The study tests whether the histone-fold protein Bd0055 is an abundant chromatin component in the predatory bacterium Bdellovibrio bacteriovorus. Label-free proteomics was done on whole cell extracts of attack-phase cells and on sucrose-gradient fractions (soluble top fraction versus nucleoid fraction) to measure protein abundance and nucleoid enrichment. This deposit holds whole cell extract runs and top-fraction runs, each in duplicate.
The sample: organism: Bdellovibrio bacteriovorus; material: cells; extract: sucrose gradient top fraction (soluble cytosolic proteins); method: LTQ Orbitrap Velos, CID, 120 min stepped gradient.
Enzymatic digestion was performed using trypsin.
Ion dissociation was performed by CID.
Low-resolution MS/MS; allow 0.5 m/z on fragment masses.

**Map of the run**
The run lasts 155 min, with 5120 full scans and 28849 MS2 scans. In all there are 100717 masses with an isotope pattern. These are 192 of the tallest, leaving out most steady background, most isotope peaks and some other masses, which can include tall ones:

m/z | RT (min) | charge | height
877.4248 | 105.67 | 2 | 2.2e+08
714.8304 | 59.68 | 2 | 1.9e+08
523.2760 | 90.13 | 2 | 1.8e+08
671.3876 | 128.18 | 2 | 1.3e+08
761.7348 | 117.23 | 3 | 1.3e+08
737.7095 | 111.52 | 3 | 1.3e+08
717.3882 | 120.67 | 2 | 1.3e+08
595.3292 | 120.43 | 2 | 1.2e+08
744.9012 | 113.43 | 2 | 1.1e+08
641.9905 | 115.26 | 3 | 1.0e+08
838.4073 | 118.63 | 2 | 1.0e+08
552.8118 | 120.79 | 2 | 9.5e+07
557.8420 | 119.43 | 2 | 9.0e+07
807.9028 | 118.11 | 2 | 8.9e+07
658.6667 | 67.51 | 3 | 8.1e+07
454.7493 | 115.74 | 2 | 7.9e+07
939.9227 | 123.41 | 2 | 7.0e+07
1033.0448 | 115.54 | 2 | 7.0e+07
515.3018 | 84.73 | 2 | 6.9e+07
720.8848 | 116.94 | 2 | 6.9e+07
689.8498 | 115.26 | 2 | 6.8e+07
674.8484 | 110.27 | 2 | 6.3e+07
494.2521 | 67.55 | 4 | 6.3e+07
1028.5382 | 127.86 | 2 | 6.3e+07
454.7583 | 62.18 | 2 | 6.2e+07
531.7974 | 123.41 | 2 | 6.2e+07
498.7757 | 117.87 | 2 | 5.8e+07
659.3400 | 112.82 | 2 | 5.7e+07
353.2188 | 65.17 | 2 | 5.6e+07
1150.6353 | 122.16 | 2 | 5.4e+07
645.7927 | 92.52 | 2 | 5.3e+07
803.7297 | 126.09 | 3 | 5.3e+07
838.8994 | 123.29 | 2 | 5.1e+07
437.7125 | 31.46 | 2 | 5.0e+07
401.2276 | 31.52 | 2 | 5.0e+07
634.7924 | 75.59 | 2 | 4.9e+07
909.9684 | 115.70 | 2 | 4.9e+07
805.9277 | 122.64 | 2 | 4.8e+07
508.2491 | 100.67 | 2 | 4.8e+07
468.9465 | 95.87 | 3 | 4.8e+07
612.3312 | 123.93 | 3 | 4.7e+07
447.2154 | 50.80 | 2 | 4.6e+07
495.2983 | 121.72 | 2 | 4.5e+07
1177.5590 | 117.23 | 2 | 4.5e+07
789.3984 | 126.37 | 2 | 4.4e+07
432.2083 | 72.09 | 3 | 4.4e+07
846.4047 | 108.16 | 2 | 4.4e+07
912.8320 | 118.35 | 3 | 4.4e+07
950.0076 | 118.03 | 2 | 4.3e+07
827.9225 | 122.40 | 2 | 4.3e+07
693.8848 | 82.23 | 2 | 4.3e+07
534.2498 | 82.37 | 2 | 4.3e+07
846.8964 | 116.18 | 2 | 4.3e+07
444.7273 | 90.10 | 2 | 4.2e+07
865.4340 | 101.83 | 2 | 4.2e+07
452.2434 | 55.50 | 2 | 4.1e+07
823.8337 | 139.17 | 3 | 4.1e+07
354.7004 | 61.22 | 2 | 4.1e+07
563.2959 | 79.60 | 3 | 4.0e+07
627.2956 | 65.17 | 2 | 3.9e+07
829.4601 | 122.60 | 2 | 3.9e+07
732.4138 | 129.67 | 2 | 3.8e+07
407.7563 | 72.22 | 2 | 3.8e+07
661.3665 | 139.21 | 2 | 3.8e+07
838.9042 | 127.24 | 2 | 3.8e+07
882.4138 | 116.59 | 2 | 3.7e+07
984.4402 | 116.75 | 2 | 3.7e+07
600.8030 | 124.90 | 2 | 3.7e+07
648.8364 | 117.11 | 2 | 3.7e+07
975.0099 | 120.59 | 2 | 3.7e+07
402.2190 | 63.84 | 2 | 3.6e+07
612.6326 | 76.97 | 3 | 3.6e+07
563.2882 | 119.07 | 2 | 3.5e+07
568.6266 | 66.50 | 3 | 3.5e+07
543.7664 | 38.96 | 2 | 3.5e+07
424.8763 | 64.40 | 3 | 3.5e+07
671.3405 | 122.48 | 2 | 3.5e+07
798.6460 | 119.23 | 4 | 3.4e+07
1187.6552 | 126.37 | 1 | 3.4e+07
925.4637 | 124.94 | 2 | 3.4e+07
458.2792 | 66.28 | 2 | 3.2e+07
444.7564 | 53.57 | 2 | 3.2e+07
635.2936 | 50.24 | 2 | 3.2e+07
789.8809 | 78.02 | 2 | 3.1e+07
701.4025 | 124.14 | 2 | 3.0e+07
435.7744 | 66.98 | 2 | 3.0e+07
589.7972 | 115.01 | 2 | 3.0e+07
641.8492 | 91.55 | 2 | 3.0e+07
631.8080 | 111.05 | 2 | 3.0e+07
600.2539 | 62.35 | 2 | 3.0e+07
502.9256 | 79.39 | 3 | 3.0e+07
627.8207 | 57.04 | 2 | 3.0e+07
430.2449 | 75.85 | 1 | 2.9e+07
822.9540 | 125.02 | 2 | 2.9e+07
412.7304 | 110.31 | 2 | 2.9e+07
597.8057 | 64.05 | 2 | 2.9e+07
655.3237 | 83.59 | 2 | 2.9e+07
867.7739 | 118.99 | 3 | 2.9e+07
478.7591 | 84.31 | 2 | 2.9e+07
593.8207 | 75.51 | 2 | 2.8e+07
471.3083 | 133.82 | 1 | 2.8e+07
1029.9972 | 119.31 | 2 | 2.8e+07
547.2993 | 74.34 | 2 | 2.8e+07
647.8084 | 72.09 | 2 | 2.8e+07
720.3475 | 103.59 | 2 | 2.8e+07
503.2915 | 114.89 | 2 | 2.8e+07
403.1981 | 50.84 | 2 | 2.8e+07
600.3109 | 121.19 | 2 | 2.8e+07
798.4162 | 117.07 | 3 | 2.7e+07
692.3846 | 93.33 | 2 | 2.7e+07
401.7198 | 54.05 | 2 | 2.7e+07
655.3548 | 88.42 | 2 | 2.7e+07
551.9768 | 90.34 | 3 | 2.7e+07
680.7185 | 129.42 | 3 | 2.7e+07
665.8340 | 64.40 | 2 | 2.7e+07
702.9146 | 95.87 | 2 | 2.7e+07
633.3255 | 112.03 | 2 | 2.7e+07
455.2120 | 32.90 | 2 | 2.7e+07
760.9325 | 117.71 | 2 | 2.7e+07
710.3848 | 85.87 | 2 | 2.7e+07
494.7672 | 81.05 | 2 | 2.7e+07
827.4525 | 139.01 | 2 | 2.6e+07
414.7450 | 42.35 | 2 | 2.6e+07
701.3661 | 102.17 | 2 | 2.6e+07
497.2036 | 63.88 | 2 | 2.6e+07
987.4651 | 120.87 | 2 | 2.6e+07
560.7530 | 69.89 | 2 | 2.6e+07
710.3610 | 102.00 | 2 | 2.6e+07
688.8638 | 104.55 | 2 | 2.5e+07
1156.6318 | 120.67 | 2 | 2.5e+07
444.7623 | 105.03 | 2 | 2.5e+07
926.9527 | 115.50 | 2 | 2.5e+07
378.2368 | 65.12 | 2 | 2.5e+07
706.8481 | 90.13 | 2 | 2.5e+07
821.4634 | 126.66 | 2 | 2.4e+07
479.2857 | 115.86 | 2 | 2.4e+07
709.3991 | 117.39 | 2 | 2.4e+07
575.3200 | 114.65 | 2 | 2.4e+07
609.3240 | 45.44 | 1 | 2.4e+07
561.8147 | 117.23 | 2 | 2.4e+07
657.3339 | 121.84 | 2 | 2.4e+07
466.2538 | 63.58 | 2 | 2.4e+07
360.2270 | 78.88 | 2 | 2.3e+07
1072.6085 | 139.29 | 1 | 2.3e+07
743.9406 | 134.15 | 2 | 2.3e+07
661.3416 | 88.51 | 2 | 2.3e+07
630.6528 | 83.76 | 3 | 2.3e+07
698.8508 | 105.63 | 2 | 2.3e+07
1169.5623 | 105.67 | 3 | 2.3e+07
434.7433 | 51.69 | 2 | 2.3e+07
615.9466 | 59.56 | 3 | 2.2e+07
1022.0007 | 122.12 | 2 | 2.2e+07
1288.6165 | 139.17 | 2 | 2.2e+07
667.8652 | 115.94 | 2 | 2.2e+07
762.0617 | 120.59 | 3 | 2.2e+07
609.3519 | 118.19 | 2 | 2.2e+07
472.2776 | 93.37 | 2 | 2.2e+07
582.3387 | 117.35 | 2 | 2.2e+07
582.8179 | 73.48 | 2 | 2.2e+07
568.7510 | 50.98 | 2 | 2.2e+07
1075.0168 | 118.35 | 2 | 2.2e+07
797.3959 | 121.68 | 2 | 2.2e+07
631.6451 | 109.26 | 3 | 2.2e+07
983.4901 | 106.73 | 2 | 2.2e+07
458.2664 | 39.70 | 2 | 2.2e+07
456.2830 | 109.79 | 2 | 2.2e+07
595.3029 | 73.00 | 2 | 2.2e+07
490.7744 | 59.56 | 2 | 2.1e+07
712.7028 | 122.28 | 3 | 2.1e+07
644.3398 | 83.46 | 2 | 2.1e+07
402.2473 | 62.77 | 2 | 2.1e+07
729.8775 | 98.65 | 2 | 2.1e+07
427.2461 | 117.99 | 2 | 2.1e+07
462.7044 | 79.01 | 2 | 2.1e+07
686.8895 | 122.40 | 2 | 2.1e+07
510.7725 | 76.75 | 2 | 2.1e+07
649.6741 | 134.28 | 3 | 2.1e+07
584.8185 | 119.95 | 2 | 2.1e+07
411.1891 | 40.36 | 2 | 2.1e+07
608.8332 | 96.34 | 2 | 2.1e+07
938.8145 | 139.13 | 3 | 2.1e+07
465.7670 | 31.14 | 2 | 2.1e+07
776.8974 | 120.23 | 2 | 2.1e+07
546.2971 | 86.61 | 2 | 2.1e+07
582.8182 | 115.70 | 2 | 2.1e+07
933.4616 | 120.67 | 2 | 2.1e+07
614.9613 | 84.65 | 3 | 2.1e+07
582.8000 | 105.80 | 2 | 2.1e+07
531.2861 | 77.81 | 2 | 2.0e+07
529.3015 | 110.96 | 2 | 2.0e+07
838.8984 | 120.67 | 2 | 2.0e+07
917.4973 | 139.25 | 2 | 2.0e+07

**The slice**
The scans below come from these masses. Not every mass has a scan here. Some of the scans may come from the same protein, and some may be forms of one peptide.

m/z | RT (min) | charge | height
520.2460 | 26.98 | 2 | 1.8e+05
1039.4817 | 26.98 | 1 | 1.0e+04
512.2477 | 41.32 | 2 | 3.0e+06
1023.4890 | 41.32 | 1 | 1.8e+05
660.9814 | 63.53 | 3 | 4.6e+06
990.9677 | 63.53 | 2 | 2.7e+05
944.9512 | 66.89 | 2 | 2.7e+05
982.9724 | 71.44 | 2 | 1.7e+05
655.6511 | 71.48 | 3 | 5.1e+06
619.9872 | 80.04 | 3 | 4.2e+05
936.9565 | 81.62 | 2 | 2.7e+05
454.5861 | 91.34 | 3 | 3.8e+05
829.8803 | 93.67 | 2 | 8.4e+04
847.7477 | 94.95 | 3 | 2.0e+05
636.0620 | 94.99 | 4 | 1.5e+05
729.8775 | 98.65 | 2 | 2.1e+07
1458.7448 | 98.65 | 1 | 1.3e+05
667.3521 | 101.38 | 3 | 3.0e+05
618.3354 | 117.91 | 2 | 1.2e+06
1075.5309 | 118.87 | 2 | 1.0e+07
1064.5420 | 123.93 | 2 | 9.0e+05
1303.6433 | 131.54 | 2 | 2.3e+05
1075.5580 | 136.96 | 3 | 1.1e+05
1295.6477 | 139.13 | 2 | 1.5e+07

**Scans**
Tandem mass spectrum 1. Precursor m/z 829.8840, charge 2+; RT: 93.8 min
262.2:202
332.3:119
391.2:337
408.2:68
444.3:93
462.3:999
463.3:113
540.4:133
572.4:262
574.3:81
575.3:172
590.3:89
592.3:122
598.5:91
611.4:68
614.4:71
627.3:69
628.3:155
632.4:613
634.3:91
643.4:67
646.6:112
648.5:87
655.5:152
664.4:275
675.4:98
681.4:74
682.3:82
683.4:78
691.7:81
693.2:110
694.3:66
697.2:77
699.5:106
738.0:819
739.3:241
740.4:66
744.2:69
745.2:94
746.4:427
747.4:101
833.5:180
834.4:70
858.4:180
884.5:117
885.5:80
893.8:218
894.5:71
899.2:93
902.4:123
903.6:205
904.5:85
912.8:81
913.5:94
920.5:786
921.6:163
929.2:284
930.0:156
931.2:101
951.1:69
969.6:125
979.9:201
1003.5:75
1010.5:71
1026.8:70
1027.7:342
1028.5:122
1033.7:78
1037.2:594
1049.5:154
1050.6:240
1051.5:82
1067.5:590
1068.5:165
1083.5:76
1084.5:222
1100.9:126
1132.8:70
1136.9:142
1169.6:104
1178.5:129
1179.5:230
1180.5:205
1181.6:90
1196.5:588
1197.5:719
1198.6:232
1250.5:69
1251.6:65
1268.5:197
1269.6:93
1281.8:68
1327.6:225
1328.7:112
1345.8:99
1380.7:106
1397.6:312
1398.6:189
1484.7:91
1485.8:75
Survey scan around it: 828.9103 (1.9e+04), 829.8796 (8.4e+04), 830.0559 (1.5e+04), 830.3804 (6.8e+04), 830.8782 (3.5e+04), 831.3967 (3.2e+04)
Matched peaks: 262.2 y2 +SR; 391.2 y3 +E; 462.3 y4 +A; 575.3 y5 +I; 632.4 y6 +G; 746.4 y7 +N; 833.5 y8 +S; 920.5 y9 +S; 1067.5 y10 +M(ox); 1196.5 y11 +E; 1327.6 y12 +M; 664.4 y12 2+; 738.0 y13 2+ +F; 332.3 b3 +ALF; 463.3 b4 +M; 592.3 b5 +E; 739.3 b6 +M(ox); 913.5 b8 +SS; 1084.5 b10 +NG; 1197.5 b11 +I; 1268.5 b12 +A; 1397.6 b13 +E; 1484.7 b14 +S; 614.4 y6-H2O; 408.2 y8-H2O 2+; 902.4 y9-H2O; 1049.5 y10-H2O; 1178.5 y11-H2O; 574.3 b5-H2O; 1010.5 b9-NH3; 1250.5 b12-H2O; 1169.6 a11; 1179.5 b11-H2O or y11-NH3; 740.4 b6 M+1; 747.4 y7 M+1; 834.4 y8 M+1; 921.6 y9 M+1; 1068.5 y10 M+1; 1198.6 b11 M+1; 1269.6 b12 M+1; 1328.7 y12 M+1; 1398.6 b13 M+1; 1485.8 b14 M+1
Proposed sequence: ALFMEM(ox)SSNGIAESR
Match probability: 99%
Next best: n/a
From: Guanosine monophosphate reductase (B9G79_10140, A0A1Z3N8V4)

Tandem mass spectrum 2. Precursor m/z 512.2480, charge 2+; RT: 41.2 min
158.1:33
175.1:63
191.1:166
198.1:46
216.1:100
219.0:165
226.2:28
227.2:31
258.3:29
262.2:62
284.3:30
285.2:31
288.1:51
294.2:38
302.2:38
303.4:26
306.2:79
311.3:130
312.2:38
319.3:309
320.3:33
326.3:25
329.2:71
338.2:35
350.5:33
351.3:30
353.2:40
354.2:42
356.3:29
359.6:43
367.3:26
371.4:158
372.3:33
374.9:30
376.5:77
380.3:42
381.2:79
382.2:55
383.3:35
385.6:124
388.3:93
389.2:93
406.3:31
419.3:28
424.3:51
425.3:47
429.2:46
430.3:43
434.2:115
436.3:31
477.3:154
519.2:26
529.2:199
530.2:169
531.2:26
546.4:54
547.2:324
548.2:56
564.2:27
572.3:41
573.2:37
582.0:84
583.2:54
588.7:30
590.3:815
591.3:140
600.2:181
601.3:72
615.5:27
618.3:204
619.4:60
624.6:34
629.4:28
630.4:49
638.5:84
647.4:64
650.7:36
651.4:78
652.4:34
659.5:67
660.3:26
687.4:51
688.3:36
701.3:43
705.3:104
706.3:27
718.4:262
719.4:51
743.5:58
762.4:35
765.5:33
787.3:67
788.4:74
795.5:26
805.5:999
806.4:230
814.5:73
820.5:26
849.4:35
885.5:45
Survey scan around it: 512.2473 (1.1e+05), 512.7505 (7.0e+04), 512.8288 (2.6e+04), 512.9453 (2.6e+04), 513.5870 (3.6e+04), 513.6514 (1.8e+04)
Matched peaks: 175.1 y1 +R; 262.2 y2 +S; 319.3 y3 +G; 477.3 y5 +AS; 590.3 y6 +L; 718.4 y7 +Q; 805.5 y8 +S; 219.0 b2 +SM; 434.2 b4 +SQ; 547.2 b5 +L; 618.3 b6 +A; 705.3 b7 +S; 762.4 b8 +G; 849.4 b9 +S; 158.1 y1-NH3; 388.3 y4-H2O; 389.2 y4-NH3; 572.3 y6-H2O; 701.3 y7-NH3; 788.4 y8-NH3; 288.1 b3-H2O; 529.2 b5-H2O; 600.2 b6-H2O; 687.4 b7-H2O; 191.1 a2; 548.2 b5 M+1; 591.3 y6 M+1; 619.4 b6 M+1; 706.3 b7 M+1; 719.4 y7 M+1; 806.4 y8 M+1
Proposed sequence: SMSQLASGSR
Match probability: 99%
Next best: n/a
From: Flagellin (fliC2, Q6H8R6)

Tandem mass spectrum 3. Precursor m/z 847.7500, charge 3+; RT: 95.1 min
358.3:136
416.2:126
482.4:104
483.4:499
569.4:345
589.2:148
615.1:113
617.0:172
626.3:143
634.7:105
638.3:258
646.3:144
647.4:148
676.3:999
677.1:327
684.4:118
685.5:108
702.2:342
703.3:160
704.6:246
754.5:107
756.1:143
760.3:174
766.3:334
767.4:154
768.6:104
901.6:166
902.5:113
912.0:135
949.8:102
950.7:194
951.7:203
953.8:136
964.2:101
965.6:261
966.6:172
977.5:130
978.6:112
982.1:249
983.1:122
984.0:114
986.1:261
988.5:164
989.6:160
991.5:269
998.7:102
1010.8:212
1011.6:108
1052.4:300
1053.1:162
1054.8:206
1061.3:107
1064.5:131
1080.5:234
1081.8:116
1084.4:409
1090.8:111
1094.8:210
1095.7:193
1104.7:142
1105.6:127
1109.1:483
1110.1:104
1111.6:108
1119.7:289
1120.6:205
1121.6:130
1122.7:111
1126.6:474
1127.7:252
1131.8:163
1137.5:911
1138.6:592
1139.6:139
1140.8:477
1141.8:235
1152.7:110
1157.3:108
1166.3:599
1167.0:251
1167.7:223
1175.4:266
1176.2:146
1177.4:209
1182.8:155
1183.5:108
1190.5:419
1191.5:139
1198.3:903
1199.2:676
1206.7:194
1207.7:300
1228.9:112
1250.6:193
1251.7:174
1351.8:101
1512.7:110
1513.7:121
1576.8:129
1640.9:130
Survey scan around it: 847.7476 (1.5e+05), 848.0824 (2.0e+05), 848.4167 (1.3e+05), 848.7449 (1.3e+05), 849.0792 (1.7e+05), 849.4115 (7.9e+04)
Matched peaks: 965.6 y8; 483.4 y8 2+; 1080.5 y9 +D; 1137.5 y10 +G; 569.4 y10 2+; 1250.6 y11 +I; 1351.8 y12 +T; 676.3 y12 2+; 1640.9 y15 +SSD; 998.7 y19 2+; 1119.7 y21 2+ +EL; 702.2 b6; 901.6 b8 +QA; 988.5 b9 +S; 1190.5 b11 +SD; 646.3 b12 2+ +T; 1576.8 b15 +IGD; 982.1 b18 2+ +TER; 1010.8 b19 2+ +G; 1084.4 b20 2+ +F; 1140.8 b21 2+ +L; 1198.3 b22 2+ +D; 684.4 b6-H2O; 416.2 b3-NH3 or b7 2+; 703.3 b6 M+1; 902.5 b8 M+1; 966.6 y8 M+1; 1138.6 y10 M+1; 1191.5 b11 M+1; 1251.7 y11 M+1
Proposed sequence: M(ox)RELGVQASSDTIGDTERGFLDK
Match probability: 99%
Next best: n/a
From: Flagellin (fliC2, Q6H8R6)

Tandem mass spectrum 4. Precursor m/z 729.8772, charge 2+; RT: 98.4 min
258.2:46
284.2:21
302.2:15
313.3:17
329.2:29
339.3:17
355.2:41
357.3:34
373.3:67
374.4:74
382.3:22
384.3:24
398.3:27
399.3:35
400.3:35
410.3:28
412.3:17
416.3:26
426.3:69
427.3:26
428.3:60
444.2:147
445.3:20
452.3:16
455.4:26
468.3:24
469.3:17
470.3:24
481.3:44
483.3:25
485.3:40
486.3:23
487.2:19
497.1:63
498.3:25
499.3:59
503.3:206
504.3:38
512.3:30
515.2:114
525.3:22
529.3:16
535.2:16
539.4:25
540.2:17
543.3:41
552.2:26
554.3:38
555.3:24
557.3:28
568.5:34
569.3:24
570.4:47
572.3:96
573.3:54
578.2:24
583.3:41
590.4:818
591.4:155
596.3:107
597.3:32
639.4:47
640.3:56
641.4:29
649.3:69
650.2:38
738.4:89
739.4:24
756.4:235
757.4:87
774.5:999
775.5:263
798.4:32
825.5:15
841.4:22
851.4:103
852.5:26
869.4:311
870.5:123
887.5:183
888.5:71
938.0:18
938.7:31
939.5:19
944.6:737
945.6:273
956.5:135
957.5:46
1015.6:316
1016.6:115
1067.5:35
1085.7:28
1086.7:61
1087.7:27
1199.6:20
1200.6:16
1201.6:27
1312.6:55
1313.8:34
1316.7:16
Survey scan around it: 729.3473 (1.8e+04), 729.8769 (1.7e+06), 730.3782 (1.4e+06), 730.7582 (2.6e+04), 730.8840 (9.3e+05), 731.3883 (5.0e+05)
Matched peaks: 374.4 y3 +NLK; 503.3 y4 +E; 590.4 y5 +S; 774.5 y7 +AI; 887.5 y8 +L; 944.6 y9 +G; 1015.6 y10 +A; 1086.7 y11 +A; 1201.6 y12 +D; 258.2 b3 +AAD; 373.3 b4 +D; 444.2 b5 +A; 515.2 b6 +A; 572.3 b7 +G; 756.4 b9 +LA; 869.4 b10 +I; 956.5 b11 +S; 1199.6 b13 +EN; 1312.6 b14 +L; 357.3 y3-NH3; 485.3 y4-H2O; 355.2 b4-H2O; 554.3 b7-H2O; 738.4 b9-H2O; 851.4 b10-H2O; 1067.5 b12-H2O; 416.3 a5; 841.4 a10; 445.3 b5 M+1; 504.3 y4 M+1; 591.4 y5 M+1; 739.4 b9-H2O M+1; 757.4 b9 M+1; 775.5 y7 M+1; 852.5 b10-H2O M+1; 870.5 b10 M+1; 888.5 y8 M+1; 945.6 y9 M+1; 957.5 b11 M+1; 1016.6 y10 M+1; 1087.7 y11 M+1; 1200.6 b13 M+1; 1313.8 b14 M+1
Proposed sequence: AADDAAGLAISENLK
Match probability: 99%
Next best: n/a
From: Flagellin (fliC2, Q6H8R6)

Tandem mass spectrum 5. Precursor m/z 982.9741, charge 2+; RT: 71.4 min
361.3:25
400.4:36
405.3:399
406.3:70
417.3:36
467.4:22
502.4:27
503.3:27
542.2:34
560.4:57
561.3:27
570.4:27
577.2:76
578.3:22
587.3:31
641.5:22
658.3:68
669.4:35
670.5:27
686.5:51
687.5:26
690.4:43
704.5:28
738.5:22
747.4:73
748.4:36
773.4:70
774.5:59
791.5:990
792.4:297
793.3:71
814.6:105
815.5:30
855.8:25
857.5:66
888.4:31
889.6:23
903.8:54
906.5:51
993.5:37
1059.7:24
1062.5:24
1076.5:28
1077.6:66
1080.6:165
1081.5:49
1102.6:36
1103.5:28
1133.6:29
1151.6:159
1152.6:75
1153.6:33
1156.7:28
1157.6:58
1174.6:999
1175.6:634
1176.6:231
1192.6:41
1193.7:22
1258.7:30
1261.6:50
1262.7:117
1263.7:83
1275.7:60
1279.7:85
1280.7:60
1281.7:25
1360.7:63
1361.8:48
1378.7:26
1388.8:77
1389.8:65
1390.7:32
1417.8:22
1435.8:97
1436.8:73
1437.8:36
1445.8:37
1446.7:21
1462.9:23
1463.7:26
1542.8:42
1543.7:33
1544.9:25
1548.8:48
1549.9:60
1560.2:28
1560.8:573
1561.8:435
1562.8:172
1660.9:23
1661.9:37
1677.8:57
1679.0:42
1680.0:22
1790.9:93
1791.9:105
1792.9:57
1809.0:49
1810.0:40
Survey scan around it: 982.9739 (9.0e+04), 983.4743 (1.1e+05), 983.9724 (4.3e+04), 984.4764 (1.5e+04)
Matched peaks: 405.3 y3 +TER; 690.4 y6 +IGD; 791.5 y7 +T; 906.5 y8 +D; 993.5 y9 +S; 1080.6 y10 +S; 1151.6 y11 +A; 1279.7 y12 +Q; 1378.7 y13 +V; 1435.8 y14 +G; 1548.8 y15 +L; 1677.8 y16 +E; 417.3 b3 +MRE; 587.3 b5 +LG; 686.5 b6 +V; 814.6 b7 +Q; 1059.7 b10 +ASS; 1174.6 b11 +D; 1275.7 b12 +T; 1388.8 b13 +I; 1445.8 b14 +G; 1560.8 b15 +D; 1661.9 b16 +T; 1790.9 b17 +E; 503.3 y4-NH3; 560.4 y5-NH3; 1062.5 y10-H2O; 1133.6 y11-H2O; 1261.6 y12-H2O; 1262.7 y12-NH3; 1660.9 y16-NH3; 400.4 b3-NH3; 570.4 b5-NH3; 669.4 b6-NH3; 1156.7 b11-H2O; 1157.6 b11-NH3; 1258.7 b12-NH3; 1542.8 b15-H2O; 857.5 a8; 406.3 y3 M+1; 561.3 y5-NH3 M+1; 687.5 b6 M+1; 792.4 y7 M+1; 815.5 b7 M+1; 1081.5 y10 M+1; 1152.6 y11 M+1; 1175.6 b11 M+1; 1263.7 y12-NH3 M+1; 1280.7 y12 M+1; 1389.8 b13 M+1; 1436.8 y14 M+1; 1446.7 b14 M+1; 1543.7 b15-H2O M+1; 1561.8 b15 M+1; 1679.0 y16 M+1; 1791.9 b17 M+1
Proposed sequence: MRELGVQASSDTIGDTER
Match probability: 99%
Next best: n/a
From: Flagellin (fliC2, Q6H8R6)

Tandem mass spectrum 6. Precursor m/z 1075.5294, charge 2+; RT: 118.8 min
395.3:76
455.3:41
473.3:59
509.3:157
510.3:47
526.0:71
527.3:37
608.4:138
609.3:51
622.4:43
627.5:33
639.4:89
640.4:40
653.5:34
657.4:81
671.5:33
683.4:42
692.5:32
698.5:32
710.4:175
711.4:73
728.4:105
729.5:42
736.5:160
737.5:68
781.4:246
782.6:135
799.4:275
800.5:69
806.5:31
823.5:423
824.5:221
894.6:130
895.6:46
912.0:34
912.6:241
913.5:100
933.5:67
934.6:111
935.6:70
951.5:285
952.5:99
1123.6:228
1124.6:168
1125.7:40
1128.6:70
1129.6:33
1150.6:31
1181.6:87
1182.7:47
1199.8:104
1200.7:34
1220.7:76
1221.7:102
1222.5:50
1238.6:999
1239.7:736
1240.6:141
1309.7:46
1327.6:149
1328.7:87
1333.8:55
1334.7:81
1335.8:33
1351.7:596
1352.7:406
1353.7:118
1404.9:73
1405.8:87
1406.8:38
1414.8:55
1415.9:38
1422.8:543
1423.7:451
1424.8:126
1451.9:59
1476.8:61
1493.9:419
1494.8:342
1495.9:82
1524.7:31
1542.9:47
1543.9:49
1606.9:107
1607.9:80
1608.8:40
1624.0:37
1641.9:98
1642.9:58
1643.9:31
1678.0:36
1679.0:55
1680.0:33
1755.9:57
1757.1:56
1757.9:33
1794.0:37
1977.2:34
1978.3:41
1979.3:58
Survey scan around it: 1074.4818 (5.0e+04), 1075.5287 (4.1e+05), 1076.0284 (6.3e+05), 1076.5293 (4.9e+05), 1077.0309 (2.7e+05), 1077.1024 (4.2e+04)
Matched peaks: 395.3 y3 +GYR; 509.3 y4 +N; 608.4 y5 +V; 736.5 y6 +Q; 823.5 y7 +S; 951.5 y8 +Q; 1123.6 y10 +TA; 1238.6 y11 +D; 1351.7 y12 +I; 1422.8 y13 +A; 1493.9 y14 +A; 1606.9 y15 +L; 1678.0 y16 +A; 473.3 b5; 657.4 b7 +AL; 728.4 b8 +A; 799.4 b9 +A; 912.6 b10 +I; 1128.6 b12 +DT; 1327.6 b14 +AQ; 1414.8 b15 +S; 1542.9 b16 +Q; 1641.9 b17 +V; 1755.9 b18 +N; 806.5 y7-NH3; 933.5 y8-H2O; 934.6 y8-NH3; 1220.7 y11-H2O; 1221.7 y11-NH3; 1333.8 y12-H2O; 1334.7 y12-NH3; 1404.9 y13-H2O; 1405.8 y13-NH3; 1476.8 y14-NH3; 455.3 b5-H2O; 639.4 b7-H2O; 710.4 b8-H2O; 781.4 b9-H2O; 894.6 b10-H2O; 1181.6 b13-H2O; 1309.7 b14-H2O; 1524.7 b16-H2O; 1624.0 b17-H2O; 510.3 y4 M+1; 609.3 y5 M+1; 729.5 b8 M+1; 737.5 y6 M+1; 782.6 b9-H2O M+1; 800.5 b9 M+1; 824.5 y7 M+1; 913.5 b10 M+1; 935.6 y8-NH3 M+1; 952.5 y8 M+1; 1124.6 y10 M+1; 1129.6 b12 M+1; 1222.5 y11-NH3 M+1; 1239.7 y11 M+1; 1328.7 b14 M+1; 1335.8 y12-NH3 M+1; 1352.7 y12 M+1; 1406.8 y13-NH3 M+1; 1415.9 b15 M+1; 1423.7 y13 M+1; 1494.8 y14 M+1; 1543.9 b16 M+1; 1607.9 y15 M+1; 1642.9 b17 M+1
Proposed sequence: TGAQDALAAIDTAQSQVNGYR
Match probability: 99%
Next best: n/a
From: Flagellin (fliC2, Q6H8R6)

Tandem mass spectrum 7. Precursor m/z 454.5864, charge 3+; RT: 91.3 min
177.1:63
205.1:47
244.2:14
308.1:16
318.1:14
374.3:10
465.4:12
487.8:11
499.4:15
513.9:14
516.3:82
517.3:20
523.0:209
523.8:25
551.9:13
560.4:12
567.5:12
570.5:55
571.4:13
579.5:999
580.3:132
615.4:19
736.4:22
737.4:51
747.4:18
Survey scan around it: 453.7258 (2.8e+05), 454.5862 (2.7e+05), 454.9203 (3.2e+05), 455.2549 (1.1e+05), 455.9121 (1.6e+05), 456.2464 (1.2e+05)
Matched peaks: 516.3 y4; 615.4 y5 +V; 523.0 y8 2+ +DK(cam)E; 579.5 y9 2+ +L; 205.1 b2 +GF; 570.5 y9-H2O 2+; 177.1 a2; 517.3 y4 M+1
Proposed sequence: GFLDK(cam)EVQQLK
Match probability: 70%
Next best: GFLDKE(cam)VQQLK - 5%
From: Flagellin (fliC2, Q6H8R6), if the peptide is right

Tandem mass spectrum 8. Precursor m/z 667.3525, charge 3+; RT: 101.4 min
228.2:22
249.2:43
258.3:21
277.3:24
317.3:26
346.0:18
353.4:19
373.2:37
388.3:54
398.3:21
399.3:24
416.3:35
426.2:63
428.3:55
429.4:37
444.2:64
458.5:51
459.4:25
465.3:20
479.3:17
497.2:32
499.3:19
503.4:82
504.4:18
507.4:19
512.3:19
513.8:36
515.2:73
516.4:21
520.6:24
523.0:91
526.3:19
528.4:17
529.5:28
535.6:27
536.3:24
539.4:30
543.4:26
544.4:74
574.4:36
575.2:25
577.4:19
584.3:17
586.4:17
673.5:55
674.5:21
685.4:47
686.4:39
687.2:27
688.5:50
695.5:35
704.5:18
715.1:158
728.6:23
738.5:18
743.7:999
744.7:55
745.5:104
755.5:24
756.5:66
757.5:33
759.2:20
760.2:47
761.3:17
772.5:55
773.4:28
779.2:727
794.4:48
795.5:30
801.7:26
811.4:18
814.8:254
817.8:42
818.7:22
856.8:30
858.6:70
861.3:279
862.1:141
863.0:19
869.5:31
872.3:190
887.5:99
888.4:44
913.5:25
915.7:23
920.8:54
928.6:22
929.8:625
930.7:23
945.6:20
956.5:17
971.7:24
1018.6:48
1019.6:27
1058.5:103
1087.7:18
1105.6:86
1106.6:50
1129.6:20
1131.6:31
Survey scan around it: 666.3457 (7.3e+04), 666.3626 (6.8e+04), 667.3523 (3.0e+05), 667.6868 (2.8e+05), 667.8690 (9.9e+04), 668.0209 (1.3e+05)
Relative to scan 4, the neutral mass is about 541.30 Da heavier. Recurring here: that scan's b4, b5, b6, b9 and b10. Moved by the same mass: that scan's y3 to 915.7 (y7 here), y5 to 1131.6 (y9 here).
Matched peaks: 416.3 y3 +QIR; 503.4 y4 +S; 688.5 y5 +K(cam); 801.7 y6 +L; 915.7 y7 +N; 523.0 y8 2+ +E; 1131.6 y9 +S; 715.1 y12 2+ +LAI; 743.7 y13 2+ +G; 779.2 y14 2+ +A; 814.8 y15 2+ +A; 872.3 y16 2+ +D; 929.8 y17 2+ +D; 373.2 b4; 444.2 b5 +A; 515.2 b6 +A; 685.4 b8 +GL; 756.5 b9 +A; 869.5 b10 +I; 504.4 y4 M+1; 516.4 b6 M+1; 757.5 b9 M+1
Proposed sequence: AADDAAGLAISENLK(cam)SQIR
Match probability: 75%
Next best: n/a
From: Flagellin (fliC2, Q6H8R6), if the peptide is right

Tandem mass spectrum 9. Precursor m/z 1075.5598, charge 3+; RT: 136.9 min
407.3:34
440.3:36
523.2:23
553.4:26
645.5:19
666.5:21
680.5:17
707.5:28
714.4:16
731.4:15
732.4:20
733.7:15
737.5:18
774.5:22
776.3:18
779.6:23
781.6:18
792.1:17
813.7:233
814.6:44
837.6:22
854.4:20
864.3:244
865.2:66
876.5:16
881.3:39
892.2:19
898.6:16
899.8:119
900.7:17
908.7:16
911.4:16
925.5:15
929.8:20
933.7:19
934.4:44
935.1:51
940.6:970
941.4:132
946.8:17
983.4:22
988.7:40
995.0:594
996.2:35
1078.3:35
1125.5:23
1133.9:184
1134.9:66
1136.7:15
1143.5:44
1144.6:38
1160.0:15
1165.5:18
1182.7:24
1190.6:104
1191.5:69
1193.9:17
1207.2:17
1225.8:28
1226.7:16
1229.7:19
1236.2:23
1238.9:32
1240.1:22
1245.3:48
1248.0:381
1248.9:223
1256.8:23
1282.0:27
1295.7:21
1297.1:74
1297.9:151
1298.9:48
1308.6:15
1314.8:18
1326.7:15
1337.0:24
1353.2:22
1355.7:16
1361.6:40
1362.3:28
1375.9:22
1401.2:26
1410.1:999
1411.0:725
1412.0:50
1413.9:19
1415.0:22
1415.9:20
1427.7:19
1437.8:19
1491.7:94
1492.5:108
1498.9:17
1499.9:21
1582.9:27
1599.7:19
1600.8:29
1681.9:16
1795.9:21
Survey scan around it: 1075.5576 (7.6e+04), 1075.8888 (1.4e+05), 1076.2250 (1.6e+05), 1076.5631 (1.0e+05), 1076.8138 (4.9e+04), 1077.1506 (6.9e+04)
Matched peaks: 774.5 y8; 707.5 y14 2+; 813.7 y16 2+ +PD; 864.3 y17 2+ +T; 899.8 y18 2+ +A; 1133.9 y23 2+; 1190.6 y24 2+ +L; 1248.0 y25 2+ +D; 1297.1 y26 2+ +V; 1361.6 y27 2+ +Q; 1410.1 y28 2+ +P; 940.6 y28 3+; 1491.7 y29 2+ +Y; 407.3 b3 +DQY; 1143.5 b10; 1182.7 b11-H2O; 1144.6 b10 M+1
Proposed sequence: DQYPQVDLIAGNLATPDAARDLIEAGADAIK
Match probability: 99%
Next best: n/a
From: Guanosine monophosphate reductase (B9G79_10140, A0A1Z3N8V4)

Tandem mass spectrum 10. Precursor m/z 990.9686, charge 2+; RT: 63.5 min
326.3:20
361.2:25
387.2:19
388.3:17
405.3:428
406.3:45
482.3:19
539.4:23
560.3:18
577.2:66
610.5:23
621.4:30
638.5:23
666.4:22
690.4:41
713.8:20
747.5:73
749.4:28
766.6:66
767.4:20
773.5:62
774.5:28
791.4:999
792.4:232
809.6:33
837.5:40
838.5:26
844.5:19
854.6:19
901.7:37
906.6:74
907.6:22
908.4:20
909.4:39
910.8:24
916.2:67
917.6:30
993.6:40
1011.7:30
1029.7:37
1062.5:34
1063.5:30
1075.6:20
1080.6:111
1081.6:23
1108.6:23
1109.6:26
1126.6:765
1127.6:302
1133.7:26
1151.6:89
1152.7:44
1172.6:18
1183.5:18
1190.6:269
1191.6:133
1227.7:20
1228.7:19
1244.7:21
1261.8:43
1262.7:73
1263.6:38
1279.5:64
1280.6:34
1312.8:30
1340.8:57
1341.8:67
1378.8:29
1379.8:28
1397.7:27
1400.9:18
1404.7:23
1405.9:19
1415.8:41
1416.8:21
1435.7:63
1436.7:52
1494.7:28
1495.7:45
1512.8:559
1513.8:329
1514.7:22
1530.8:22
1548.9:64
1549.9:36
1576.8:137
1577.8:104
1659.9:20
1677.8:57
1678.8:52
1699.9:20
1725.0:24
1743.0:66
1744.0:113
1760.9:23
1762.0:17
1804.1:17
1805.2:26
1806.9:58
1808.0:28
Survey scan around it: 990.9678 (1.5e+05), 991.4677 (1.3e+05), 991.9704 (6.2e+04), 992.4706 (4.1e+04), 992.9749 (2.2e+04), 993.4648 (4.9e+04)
Against scan 5, the neutral mass is about 15.99 Da heavier. Recurring here: that scan's y8, y9, y10, y11, y12, y13, y14 and y15. Shifted by that mass: that scan's b10 to 1075.6, b11 to 1190.6, b13 to 1404.7, b15 to 1576.8, b17 to 1806.9.
Matched peaks: 405.3 y3 +TER; 577.2 y5 +GD; 690.4 y6 +I; 791.4 y7 +T; 906.6 y8 +D; 993.6 y9 +S; 1080.6 y10 +S; 1151.6 y11 +A; 1279.5 y12 +Q; 1378.8 y13 +V; 1435.7 y14 +G; 1548.9 y15 +L; 917.6 y17 2+ +RE; 1075.6 b10; 1190.6 b11 +D; 1404.7 b13 +TI; 1576.8 b15 +GD; 1806.9 b17 +TE; 773.5 y7-H2O; 1062.5 y10-H2O; 1262.7 y12-NH3; 1530.8 y15-H2O; 1172.6 b11-H2O; 406.3 y3 M+1; 792.4 y7 M+1; 907.6 y8 M+1; 1081.6 y10 M+1; 1152.7 y11 M+1; 1191.6 b11 M+1; 1263.6 y12-NH3 M+1; 1280.6 y12 M+1; 1379.8 y13 M+1; 1405.9 b13 M+1; 1436.7 y14 M+1; 1549.9 y15 M+1; 1577.8 b15 M+1; 1808.0 b17 M+1
Proposed sequence: M(ox)RELGVQASSDTIGDTER
Match probability: 99%
Next best: n/a
From: Flagellin (fliC2, Q6H8R6)

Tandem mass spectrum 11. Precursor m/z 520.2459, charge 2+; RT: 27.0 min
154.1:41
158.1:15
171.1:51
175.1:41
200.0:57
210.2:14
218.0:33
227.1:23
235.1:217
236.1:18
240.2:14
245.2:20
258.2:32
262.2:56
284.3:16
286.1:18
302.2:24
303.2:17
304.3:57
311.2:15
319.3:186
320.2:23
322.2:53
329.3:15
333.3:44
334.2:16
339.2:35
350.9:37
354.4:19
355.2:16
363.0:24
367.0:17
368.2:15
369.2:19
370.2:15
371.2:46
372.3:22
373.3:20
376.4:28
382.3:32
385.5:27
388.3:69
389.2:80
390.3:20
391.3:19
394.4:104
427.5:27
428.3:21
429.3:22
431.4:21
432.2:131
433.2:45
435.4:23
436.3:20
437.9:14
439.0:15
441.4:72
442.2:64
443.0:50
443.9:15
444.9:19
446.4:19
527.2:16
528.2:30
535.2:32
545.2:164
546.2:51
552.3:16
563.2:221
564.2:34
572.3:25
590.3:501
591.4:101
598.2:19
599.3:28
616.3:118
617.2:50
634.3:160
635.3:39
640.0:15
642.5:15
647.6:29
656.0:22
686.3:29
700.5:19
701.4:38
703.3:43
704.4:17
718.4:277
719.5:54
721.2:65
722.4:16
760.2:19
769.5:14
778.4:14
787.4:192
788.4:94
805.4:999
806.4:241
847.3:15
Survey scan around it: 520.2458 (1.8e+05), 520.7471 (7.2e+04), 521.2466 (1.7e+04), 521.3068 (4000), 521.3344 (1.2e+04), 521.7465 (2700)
Against scan 2, the neutral mass is about 16.00 Da heavier. Recurring here: that scan's y1, y2, y3, y6, y7 and y8. Shifted by that mass: that scan's b2 to 235.1, b5 to 563.2, b6 to 634.3.
Matched peaks: 175.1 y1 +R; 262.2 y2 +S; 319.3 y3 +G; 590.3 y6 +LAS; 718.4 y7 +Q; 805.4 y8 +S; 235.1 b2 +SM(ox); 322.2 b3 +S; 563.2 b5 +QL; 634.3 b6 +A; 302.2 y3-NH3; 388.3 y4-H2O; 389.2 y4-NH3; 572.3 y6-H2O; 701.4 y7-NH3; 787.4 y8-H2O; 394.4 y8-H2O 2+; 432.2 b4-H2O; 545.2 b5-H2O; 616.3 b6-H2O; 703.3 b7-H2O; 535.2 a5; 390.3 y4-NH3 M+1; 564.2 b5 M+1; 591.4 y6 M+1; 635.3 b6 M+1; 704.4 b7-H2O M+1; 719.5 y7 M+1; 806.4 y8 M+1
Proposed sequence: SM(ox)SQLASGSR
Match probability: 99%
Next best: n/a
From: Flagellin (fliC2, Q6H8R6)

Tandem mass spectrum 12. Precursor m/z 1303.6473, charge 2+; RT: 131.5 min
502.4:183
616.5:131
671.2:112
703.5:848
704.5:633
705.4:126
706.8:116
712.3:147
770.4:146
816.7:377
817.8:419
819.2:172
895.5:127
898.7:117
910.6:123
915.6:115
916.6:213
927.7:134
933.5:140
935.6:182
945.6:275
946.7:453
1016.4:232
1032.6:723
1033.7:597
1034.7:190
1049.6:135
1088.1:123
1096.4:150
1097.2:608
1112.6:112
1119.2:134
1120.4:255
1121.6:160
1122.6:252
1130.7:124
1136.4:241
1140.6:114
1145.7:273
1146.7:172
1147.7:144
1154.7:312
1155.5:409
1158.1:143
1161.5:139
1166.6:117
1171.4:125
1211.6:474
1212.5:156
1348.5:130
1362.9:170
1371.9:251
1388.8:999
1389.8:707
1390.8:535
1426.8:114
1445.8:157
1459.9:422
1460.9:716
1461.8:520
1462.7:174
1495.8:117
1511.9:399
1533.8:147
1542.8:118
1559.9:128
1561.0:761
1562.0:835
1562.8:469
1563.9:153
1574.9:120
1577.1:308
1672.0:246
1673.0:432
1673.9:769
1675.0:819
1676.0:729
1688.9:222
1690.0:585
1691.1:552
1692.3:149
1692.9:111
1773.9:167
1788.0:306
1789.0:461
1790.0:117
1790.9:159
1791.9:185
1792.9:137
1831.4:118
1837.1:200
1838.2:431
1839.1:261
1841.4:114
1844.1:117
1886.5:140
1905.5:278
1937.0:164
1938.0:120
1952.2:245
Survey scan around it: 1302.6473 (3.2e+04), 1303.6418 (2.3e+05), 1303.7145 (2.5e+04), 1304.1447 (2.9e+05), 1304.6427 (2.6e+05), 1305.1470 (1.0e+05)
Matched peaks: 502.4 y4; 616.5 y5 +N; 703.5 y6 +S; 816.7 y7 +I; 945.6 y8 +E; 1032.6 y9 +S; 1145.7 y10 +L; 1388.8 y13 +EGG; 1459.9 y14 +A; 1561.0 y15 +T; 1688.9 y16 +Q; 1788.0 y17 +V; 1574.9 b16; 1790.9 b18 +SE; 1672.0 y16-NH3; 1773.9 b18-NH3; 1033.7 y9 M+1; 1146.7 y10 M+1; 1389.8 y13 M+1; 1562.0 y15 M+1; 1791.9 b18 M+1
Proposed sequence: NANDGISM(ox)VQTAEGGLSEISNILTR
Match probability: 99%
Next best: n/a
From: Flagellin (fliC2, Q6H8R6)

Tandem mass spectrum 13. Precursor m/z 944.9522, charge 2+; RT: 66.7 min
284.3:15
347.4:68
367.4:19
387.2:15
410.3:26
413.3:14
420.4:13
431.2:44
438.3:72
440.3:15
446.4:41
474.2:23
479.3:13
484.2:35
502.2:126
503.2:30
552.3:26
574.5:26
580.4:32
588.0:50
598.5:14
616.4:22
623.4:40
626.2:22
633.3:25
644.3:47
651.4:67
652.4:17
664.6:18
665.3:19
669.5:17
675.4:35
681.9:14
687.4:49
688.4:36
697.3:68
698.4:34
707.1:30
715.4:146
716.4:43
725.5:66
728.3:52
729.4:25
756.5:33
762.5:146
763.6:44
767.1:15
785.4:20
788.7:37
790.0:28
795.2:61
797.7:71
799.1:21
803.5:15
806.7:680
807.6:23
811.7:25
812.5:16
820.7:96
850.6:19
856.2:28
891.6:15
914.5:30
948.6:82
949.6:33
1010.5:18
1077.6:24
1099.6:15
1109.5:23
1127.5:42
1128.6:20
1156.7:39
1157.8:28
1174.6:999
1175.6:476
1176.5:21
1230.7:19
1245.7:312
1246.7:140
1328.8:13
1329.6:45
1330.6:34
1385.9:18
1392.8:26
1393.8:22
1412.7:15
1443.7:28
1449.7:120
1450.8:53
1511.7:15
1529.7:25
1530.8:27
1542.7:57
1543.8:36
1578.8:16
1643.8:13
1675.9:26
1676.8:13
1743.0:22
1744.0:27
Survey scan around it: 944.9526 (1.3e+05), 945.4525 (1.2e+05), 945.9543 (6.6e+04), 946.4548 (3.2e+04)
Matched peaks: 347.4 y3 +TVK; 446.4 y4 +V; 574.5 y5 +Q; 675.4 y6 +T; 762.5 y7 +S; 891.6 y8 +E; 948.6 y9 +G; 1077.6 y10 +E; 1174.6 y11 +P; 588.0 y11 2+; 1245.7 y12 +A; 623.4 y12 2+; 1392.8 y13 +M(ox); 1449.7 y14 +G; 725.5 y14 2+; 790.0 y15 2+ +E; 1675.9 y16 +P; 440.3 b5; 644.3 b7 +GM(ox); 715.4 b8 +A; 1127.5 b12; 1443.7 b15 +STQ; 1542.7 b16 +V; 1643.8 b17 +T; 1743.0 b18 +V; 1156.7 y11-H2O; 479.3 b6-H2O; 626.2 b7-H2O; 697.3 b8-H2O; 1109.5 b12-H2O; 616.4 a7; 687.4 a8; 698.4 b8-H2O M+1; 716.4 b8 M+1; 763.6 y7 M+1; 949.6 y9 M+1; 1128.6 b12 M+1; 1157.8 y11-H2O M+1; 1175.6 y11 M+1; 1246.7 y12 M+1; 1393.8 y13 M+1; 1450.8 y14 M+1; 1543.8 b16 M+1; 1676.8 y16 M+1; 1744.0 b18 M+1
Proposed sequence: GGVPEGM(ox)APEGESTQVTVK
Match probability: 99%
Next best: n/a
From: Guanosine monophosphate reductase (B9G79_10140, A0A1Z3N8V4)

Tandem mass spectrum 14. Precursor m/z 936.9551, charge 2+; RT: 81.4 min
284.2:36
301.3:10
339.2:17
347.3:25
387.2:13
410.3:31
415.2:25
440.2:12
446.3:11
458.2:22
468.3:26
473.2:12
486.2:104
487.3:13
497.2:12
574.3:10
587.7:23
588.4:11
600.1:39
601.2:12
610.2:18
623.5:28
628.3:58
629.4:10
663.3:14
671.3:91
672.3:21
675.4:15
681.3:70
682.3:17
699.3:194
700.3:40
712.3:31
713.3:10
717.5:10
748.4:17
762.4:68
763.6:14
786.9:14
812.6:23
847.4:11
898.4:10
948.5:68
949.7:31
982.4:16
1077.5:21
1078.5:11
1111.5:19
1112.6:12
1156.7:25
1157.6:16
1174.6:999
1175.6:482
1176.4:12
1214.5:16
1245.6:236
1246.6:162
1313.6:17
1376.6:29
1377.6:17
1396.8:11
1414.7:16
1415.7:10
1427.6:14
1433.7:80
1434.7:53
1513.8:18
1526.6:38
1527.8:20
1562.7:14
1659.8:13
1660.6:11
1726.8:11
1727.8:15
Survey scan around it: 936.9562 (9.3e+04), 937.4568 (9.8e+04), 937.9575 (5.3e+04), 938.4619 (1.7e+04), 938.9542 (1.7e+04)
Relative to scan 13, the neutral mass is about 15.99 Da lighter. Recurring here: scan 13's y6, y7, y9, y10, y11, y11 2+, y12 and y12 2+. Moved by the same mass: scan 13's b7 to 628.3, b8 to 699.3, b15 to 1427.6, b16 to 1526.6, b18 to 1726.8.
Matched peaks: 347.3 y3 +TVK; 446.3 y4 +V; 574.3 y5 +Q; 675.4 y6 +T; 762.4 y7 +S; 948.5 y9 +GE; 1077.5 y10 +E; 1174.6 y11 +P; 587.7 y11 2+; 1245.6 y12 +A; 623.5 y12 2+; 1376.6 y13 +M; 1433.7 y14 +G; 628.3 b7; 699.3 b8 +A; 982.4 b11 +PEG; 1427.6 b15; 1526.6 b16 +V; 1726.8 b18 +TV; 1156.7 y11-H2O; 681.3 b8-H2O; 600.1 a7; 671.3 a8; 629.4 b7 M+1; 682.3 b8-H2O M+1; 700.3 b8 M+1; 763.6 y7 M+1; 949.7 y9 M+1; 1078.5 y10 M+1; 1175.6 y11 M+1; 1246.6 y12 M+1; 1377.6 y13 M+1; 1434.7 y14 M+1; 1527.8 b16 M+1
Proposed sequence: GGVPEGMAPEGESTQVTVK
Match probability: 99%
Next best: n/a
From: Guanosine monophosphate reductase (B9G79_10140, A0A1Z3N8V4)

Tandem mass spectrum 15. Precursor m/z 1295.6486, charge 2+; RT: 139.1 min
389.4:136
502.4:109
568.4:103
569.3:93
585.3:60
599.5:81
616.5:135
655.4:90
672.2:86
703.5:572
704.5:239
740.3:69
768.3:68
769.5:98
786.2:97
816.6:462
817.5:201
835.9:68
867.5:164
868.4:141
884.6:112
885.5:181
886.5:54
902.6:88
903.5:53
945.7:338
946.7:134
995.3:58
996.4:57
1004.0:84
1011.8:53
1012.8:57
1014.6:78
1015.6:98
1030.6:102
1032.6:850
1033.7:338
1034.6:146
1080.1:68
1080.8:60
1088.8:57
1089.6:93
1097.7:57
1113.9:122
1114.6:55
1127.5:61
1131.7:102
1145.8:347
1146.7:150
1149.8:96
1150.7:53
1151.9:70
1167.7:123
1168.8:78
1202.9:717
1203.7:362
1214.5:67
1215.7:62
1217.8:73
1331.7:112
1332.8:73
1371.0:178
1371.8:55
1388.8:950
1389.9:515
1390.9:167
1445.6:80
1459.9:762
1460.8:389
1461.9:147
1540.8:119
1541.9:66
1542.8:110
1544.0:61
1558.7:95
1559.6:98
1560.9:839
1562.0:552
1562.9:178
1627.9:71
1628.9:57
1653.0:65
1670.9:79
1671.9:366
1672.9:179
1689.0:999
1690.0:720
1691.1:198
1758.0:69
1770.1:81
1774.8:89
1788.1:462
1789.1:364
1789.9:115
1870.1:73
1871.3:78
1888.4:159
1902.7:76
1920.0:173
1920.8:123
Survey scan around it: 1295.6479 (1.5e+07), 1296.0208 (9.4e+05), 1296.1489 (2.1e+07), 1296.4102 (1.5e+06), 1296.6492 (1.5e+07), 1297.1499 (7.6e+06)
Relative to scan 12, the neutral mass is about 16.00 Da lighter. Recurring here: scan 12's y8, y9, y10, y13, y14, y15, y16 and y17. Shifted by that mass: scan 12's b16 to 1558.7, b18 to 1774.8.
Matched peaks: 389.4 y3 +LTR; 502.4 y4 +I; 616.5 y5 +N; 703.5 y6 +S; 816.6 y7 +I; 945.7 y8 +E; 1032.6 y9 +S; 1145.8 y10 +L; 1202.9 y11 +G; 1388.8 y13 +EG; 1459.9 y14 +A; 1560.9 y15 +T; 1689.0 y16 +Q; 1788.1 y17 +V; 1088.8 y21 2+; 585.3 b6; 672.2 b7 +S; 902.6 b9 +MV; 1030.6 b10 +Q; 1131.7 b11 +T; 1331.7 b13 +AE; 1445.6 b15 +GG; 1558.7 b16 +L; 1774.8 b18 +SE; 599.5 y5-NH3; 1014.6 y9-H2O; 1015.6 y9-NH3; 1542.8 y15-H2O; 1670.9 y16-H2O; 1770.1 y17-H2O; 568.4 b6-NH3; 655.4 b7-NH3; 786.2 b8-NH3; 884.6 b9-H2O; 885.5 b9-NH3; 1114.6 b11-NH3; 1540.8 b16-H2O; 1627.9 b17-H2O; 1758.0 b18-NH3; 1870.1 b19-H2O; 704.5 y6 M+1; 817.5 y7 M+1; 886.5 b9-NH3 M+1; 903.5 b9 M+1; 946.7 y8 M+1; 1033.7 y9 M+1; 1146.7 y10 M+1; 1203.7 y11 M+1; 1332.8 b13 M+1; 1389.9 y13 M+1; 1460.8 y14 M+1; 1559.6 b16 M+1; 1562.0 y15 M+1; 1690.0 y16 M+1; 1789.1 y17 M+1
Proposed sequence: NANDGISMVQTAEGGLSEISNILTR
Match probability: 99%
Next best: n/a
From: Flagellin (fliC2, Q6H8R6)

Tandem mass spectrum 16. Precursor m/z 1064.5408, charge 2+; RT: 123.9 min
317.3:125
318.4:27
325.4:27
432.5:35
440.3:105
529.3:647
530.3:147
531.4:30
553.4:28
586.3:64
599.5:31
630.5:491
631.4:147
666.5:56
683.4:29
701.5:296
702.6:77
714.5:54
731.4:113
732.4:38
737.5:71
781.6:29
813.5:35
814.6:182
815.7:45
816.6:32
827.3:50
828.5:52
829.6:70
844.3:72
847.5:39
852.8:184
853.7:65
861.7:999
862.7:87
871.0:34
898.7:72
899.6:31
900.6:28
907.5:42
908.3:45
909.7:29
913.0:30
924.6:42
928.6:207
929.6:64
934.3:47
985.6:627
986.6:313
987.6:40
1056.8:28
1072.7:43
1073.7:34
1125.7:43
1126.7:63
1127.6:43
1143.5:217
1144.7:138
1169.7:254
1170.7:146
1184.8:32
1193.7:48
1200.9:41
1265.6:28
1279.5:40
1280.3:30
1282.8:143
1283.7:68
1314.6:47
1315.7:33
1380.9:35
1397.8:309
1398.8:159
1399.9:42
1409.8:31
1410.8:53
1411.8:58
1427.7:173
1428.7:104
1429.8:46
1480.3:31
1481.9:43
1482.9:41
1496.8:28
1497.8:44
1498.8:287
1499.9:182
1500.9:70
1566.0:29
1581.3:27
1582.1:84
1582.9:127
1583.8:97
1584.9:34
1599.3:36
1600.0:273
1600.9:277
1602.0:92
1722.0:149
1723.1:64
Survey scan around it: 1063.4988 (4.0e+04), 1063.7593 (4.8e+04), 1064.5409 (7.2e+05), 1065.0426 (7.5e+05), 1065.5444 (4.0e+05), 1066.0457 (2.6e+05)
Matched peaks: 317.3 y3 +AAR; 432.5 y4 +D; 529.3 y5 +P; 630.5 y6 +T; 701.5 y7 +A; 814.6 y8 +L; 928.6 y9 +N; 985.6 y10 +G; 1169.7 y12 +IA; 1282.8 y13 +L; 1397.8 y14 +D; 1496.8 y15 +V; 1722.0 y17 +PQ; 861.7 y17 2+; 731.4 b6; 1072.7 b9 +DLI; 1143.5 b10 +A; 1314.6 b12 +GN; 1427.7 b13 +L; 1498.8 b14 +A; 1600.0 b15 +T; 683.4 y7-H2O; 714.5 b6-NH3; 828.5 b7-H2O; 1125.7 b10-H2O; 1126.7 b10-NH3; 1409.8 b13-H2O; 1410.8 b13-NH3; 1481.9 b14-NH3; 1582.9 b15-NH3; 530.3 y5 M+1; 631.4 y6 M+1; 702.6 y7 M+1; 732.4 b6 M+1; 815.7 y8 M+1; 929.6 y9 M+1; 986.6 y10 M+1; 1073.7 b9 M+1; 1127.6 b10-NH3 M+1; 1170.7 y12 M+1; 1283.7 y13 M+1; 1315.7 b12 M+1; 1398.8 y14 M+1; 1411.8 b13-NH3 M+1; 1428.7 b13 M+1; 1482.9 b14-NH3 M+1; 1499.9 b14 M+1; 1583.8 b15-NH3 M+1; 1600.9 b15 M+1; 1723.1 y17 M+1
Proposed sequence: DQYPQVDLIAGNLATPDAAR
Match probability: 99%
Next best: n/a
From: Guanosine monophosphate reductase (B9G79_10140, A0A1Z3N8V4)

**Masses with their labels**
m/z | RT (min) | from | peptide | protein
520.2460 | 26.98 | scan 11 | SM(ox)SQLASGSR | fliC2
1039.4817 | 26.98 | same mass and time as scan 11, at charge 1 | SM(ox)SQLASGSR | fliC2
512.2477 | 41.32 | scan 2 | SMSQLASGSR | fliC2
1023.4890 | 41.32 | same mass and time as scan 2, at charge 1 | SMSQLASGSR | fliC2
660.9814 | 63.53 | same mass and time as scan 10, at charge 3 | M(ox)RELGVQASSDTIGDTER | fliC2
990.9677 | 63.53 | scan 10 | M(ox)RELGVQASSDTIGDTER | fliC2
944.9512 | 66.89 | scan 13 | GGVPEGM(ox)APEGESTQVTVK | Guanosine monophosphate reductase (A0A1Z3N8V4)
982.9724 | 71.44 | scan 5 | MRELGVQASSDTIGDTER | fliC2
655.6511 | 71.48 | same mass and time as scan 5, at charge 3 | MRELGVQASSDTIGDTER | fliC2
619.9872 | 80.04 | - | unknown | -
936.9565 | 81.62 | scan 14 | GGVPEGMAPEGESTQVTVK | Guanosine monophosphate reductase (A0A1Z3N8V4)
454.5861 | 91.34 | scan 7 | GFLDK(cam)EVQQLK (uncertain) | fliC2, if the peptide is right
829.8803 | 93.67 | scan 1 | ALFMEM(ox)SSNGIAESR | Guanosine monophosphate reductase (A0A1Z3N8V4)
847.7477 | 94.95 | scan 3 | M(ox)RELGVQASSDTIGDTERGFLDK | fliC2
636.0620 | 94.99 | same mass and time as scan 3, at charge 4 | M(ox)RELGVQASSDTIGDTERGFLDK | fliC2
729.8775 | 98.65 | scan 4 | AADDAAGLAISENLK | fliC2
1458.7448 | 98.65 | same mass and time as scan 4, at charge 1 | AADDAAGLAISENLK | fliC2
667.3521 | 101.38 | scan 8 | AADDAAGLAISENLK(cam)SQIR (uncertain) | fliC2, if the peptide is right
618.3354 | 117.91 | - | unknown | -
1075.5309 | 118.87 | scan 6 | TGAQDALAAIDTAQSQVNGYR | fliC2
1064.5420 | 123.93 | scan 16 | DQYPQVDLIAGNLATPDAAR | Guanosine monophosphate reductase (A0A1Z3N8V4)
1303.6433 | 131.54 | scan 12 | NANDGISM(ox)VQTAEGGLSEISNILTR | fliC2
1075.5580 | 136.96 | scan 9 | DQYPQVDLIAGNLATPDAARDLIEAGADAIK | Guanosine monophosphate reductase (A0A1Z3N8V4)
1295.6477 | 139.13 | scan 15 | NANDGISMVQTAEGGLSEISNILTR | fliC2

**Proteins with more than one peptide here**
- Scans 1, 9, 13, 14 and 16: 4 peptides of Guanosine monophosphate reductase (B9G79_10140, A0A1Z3N8V4). These scans cover residues 146-176, 275-293 and 326-340 of its 346 residues.
- Scans 2, 3, 4, 5, 6, 10, 11, 12 and 15: 6 peptides of Flagellin (fliC2, Q6H8R6). These scans cover residues 28-37, 41-55, 67-114 and 185-205 of its 277 residues. Scans 7 and 8 may belong here too.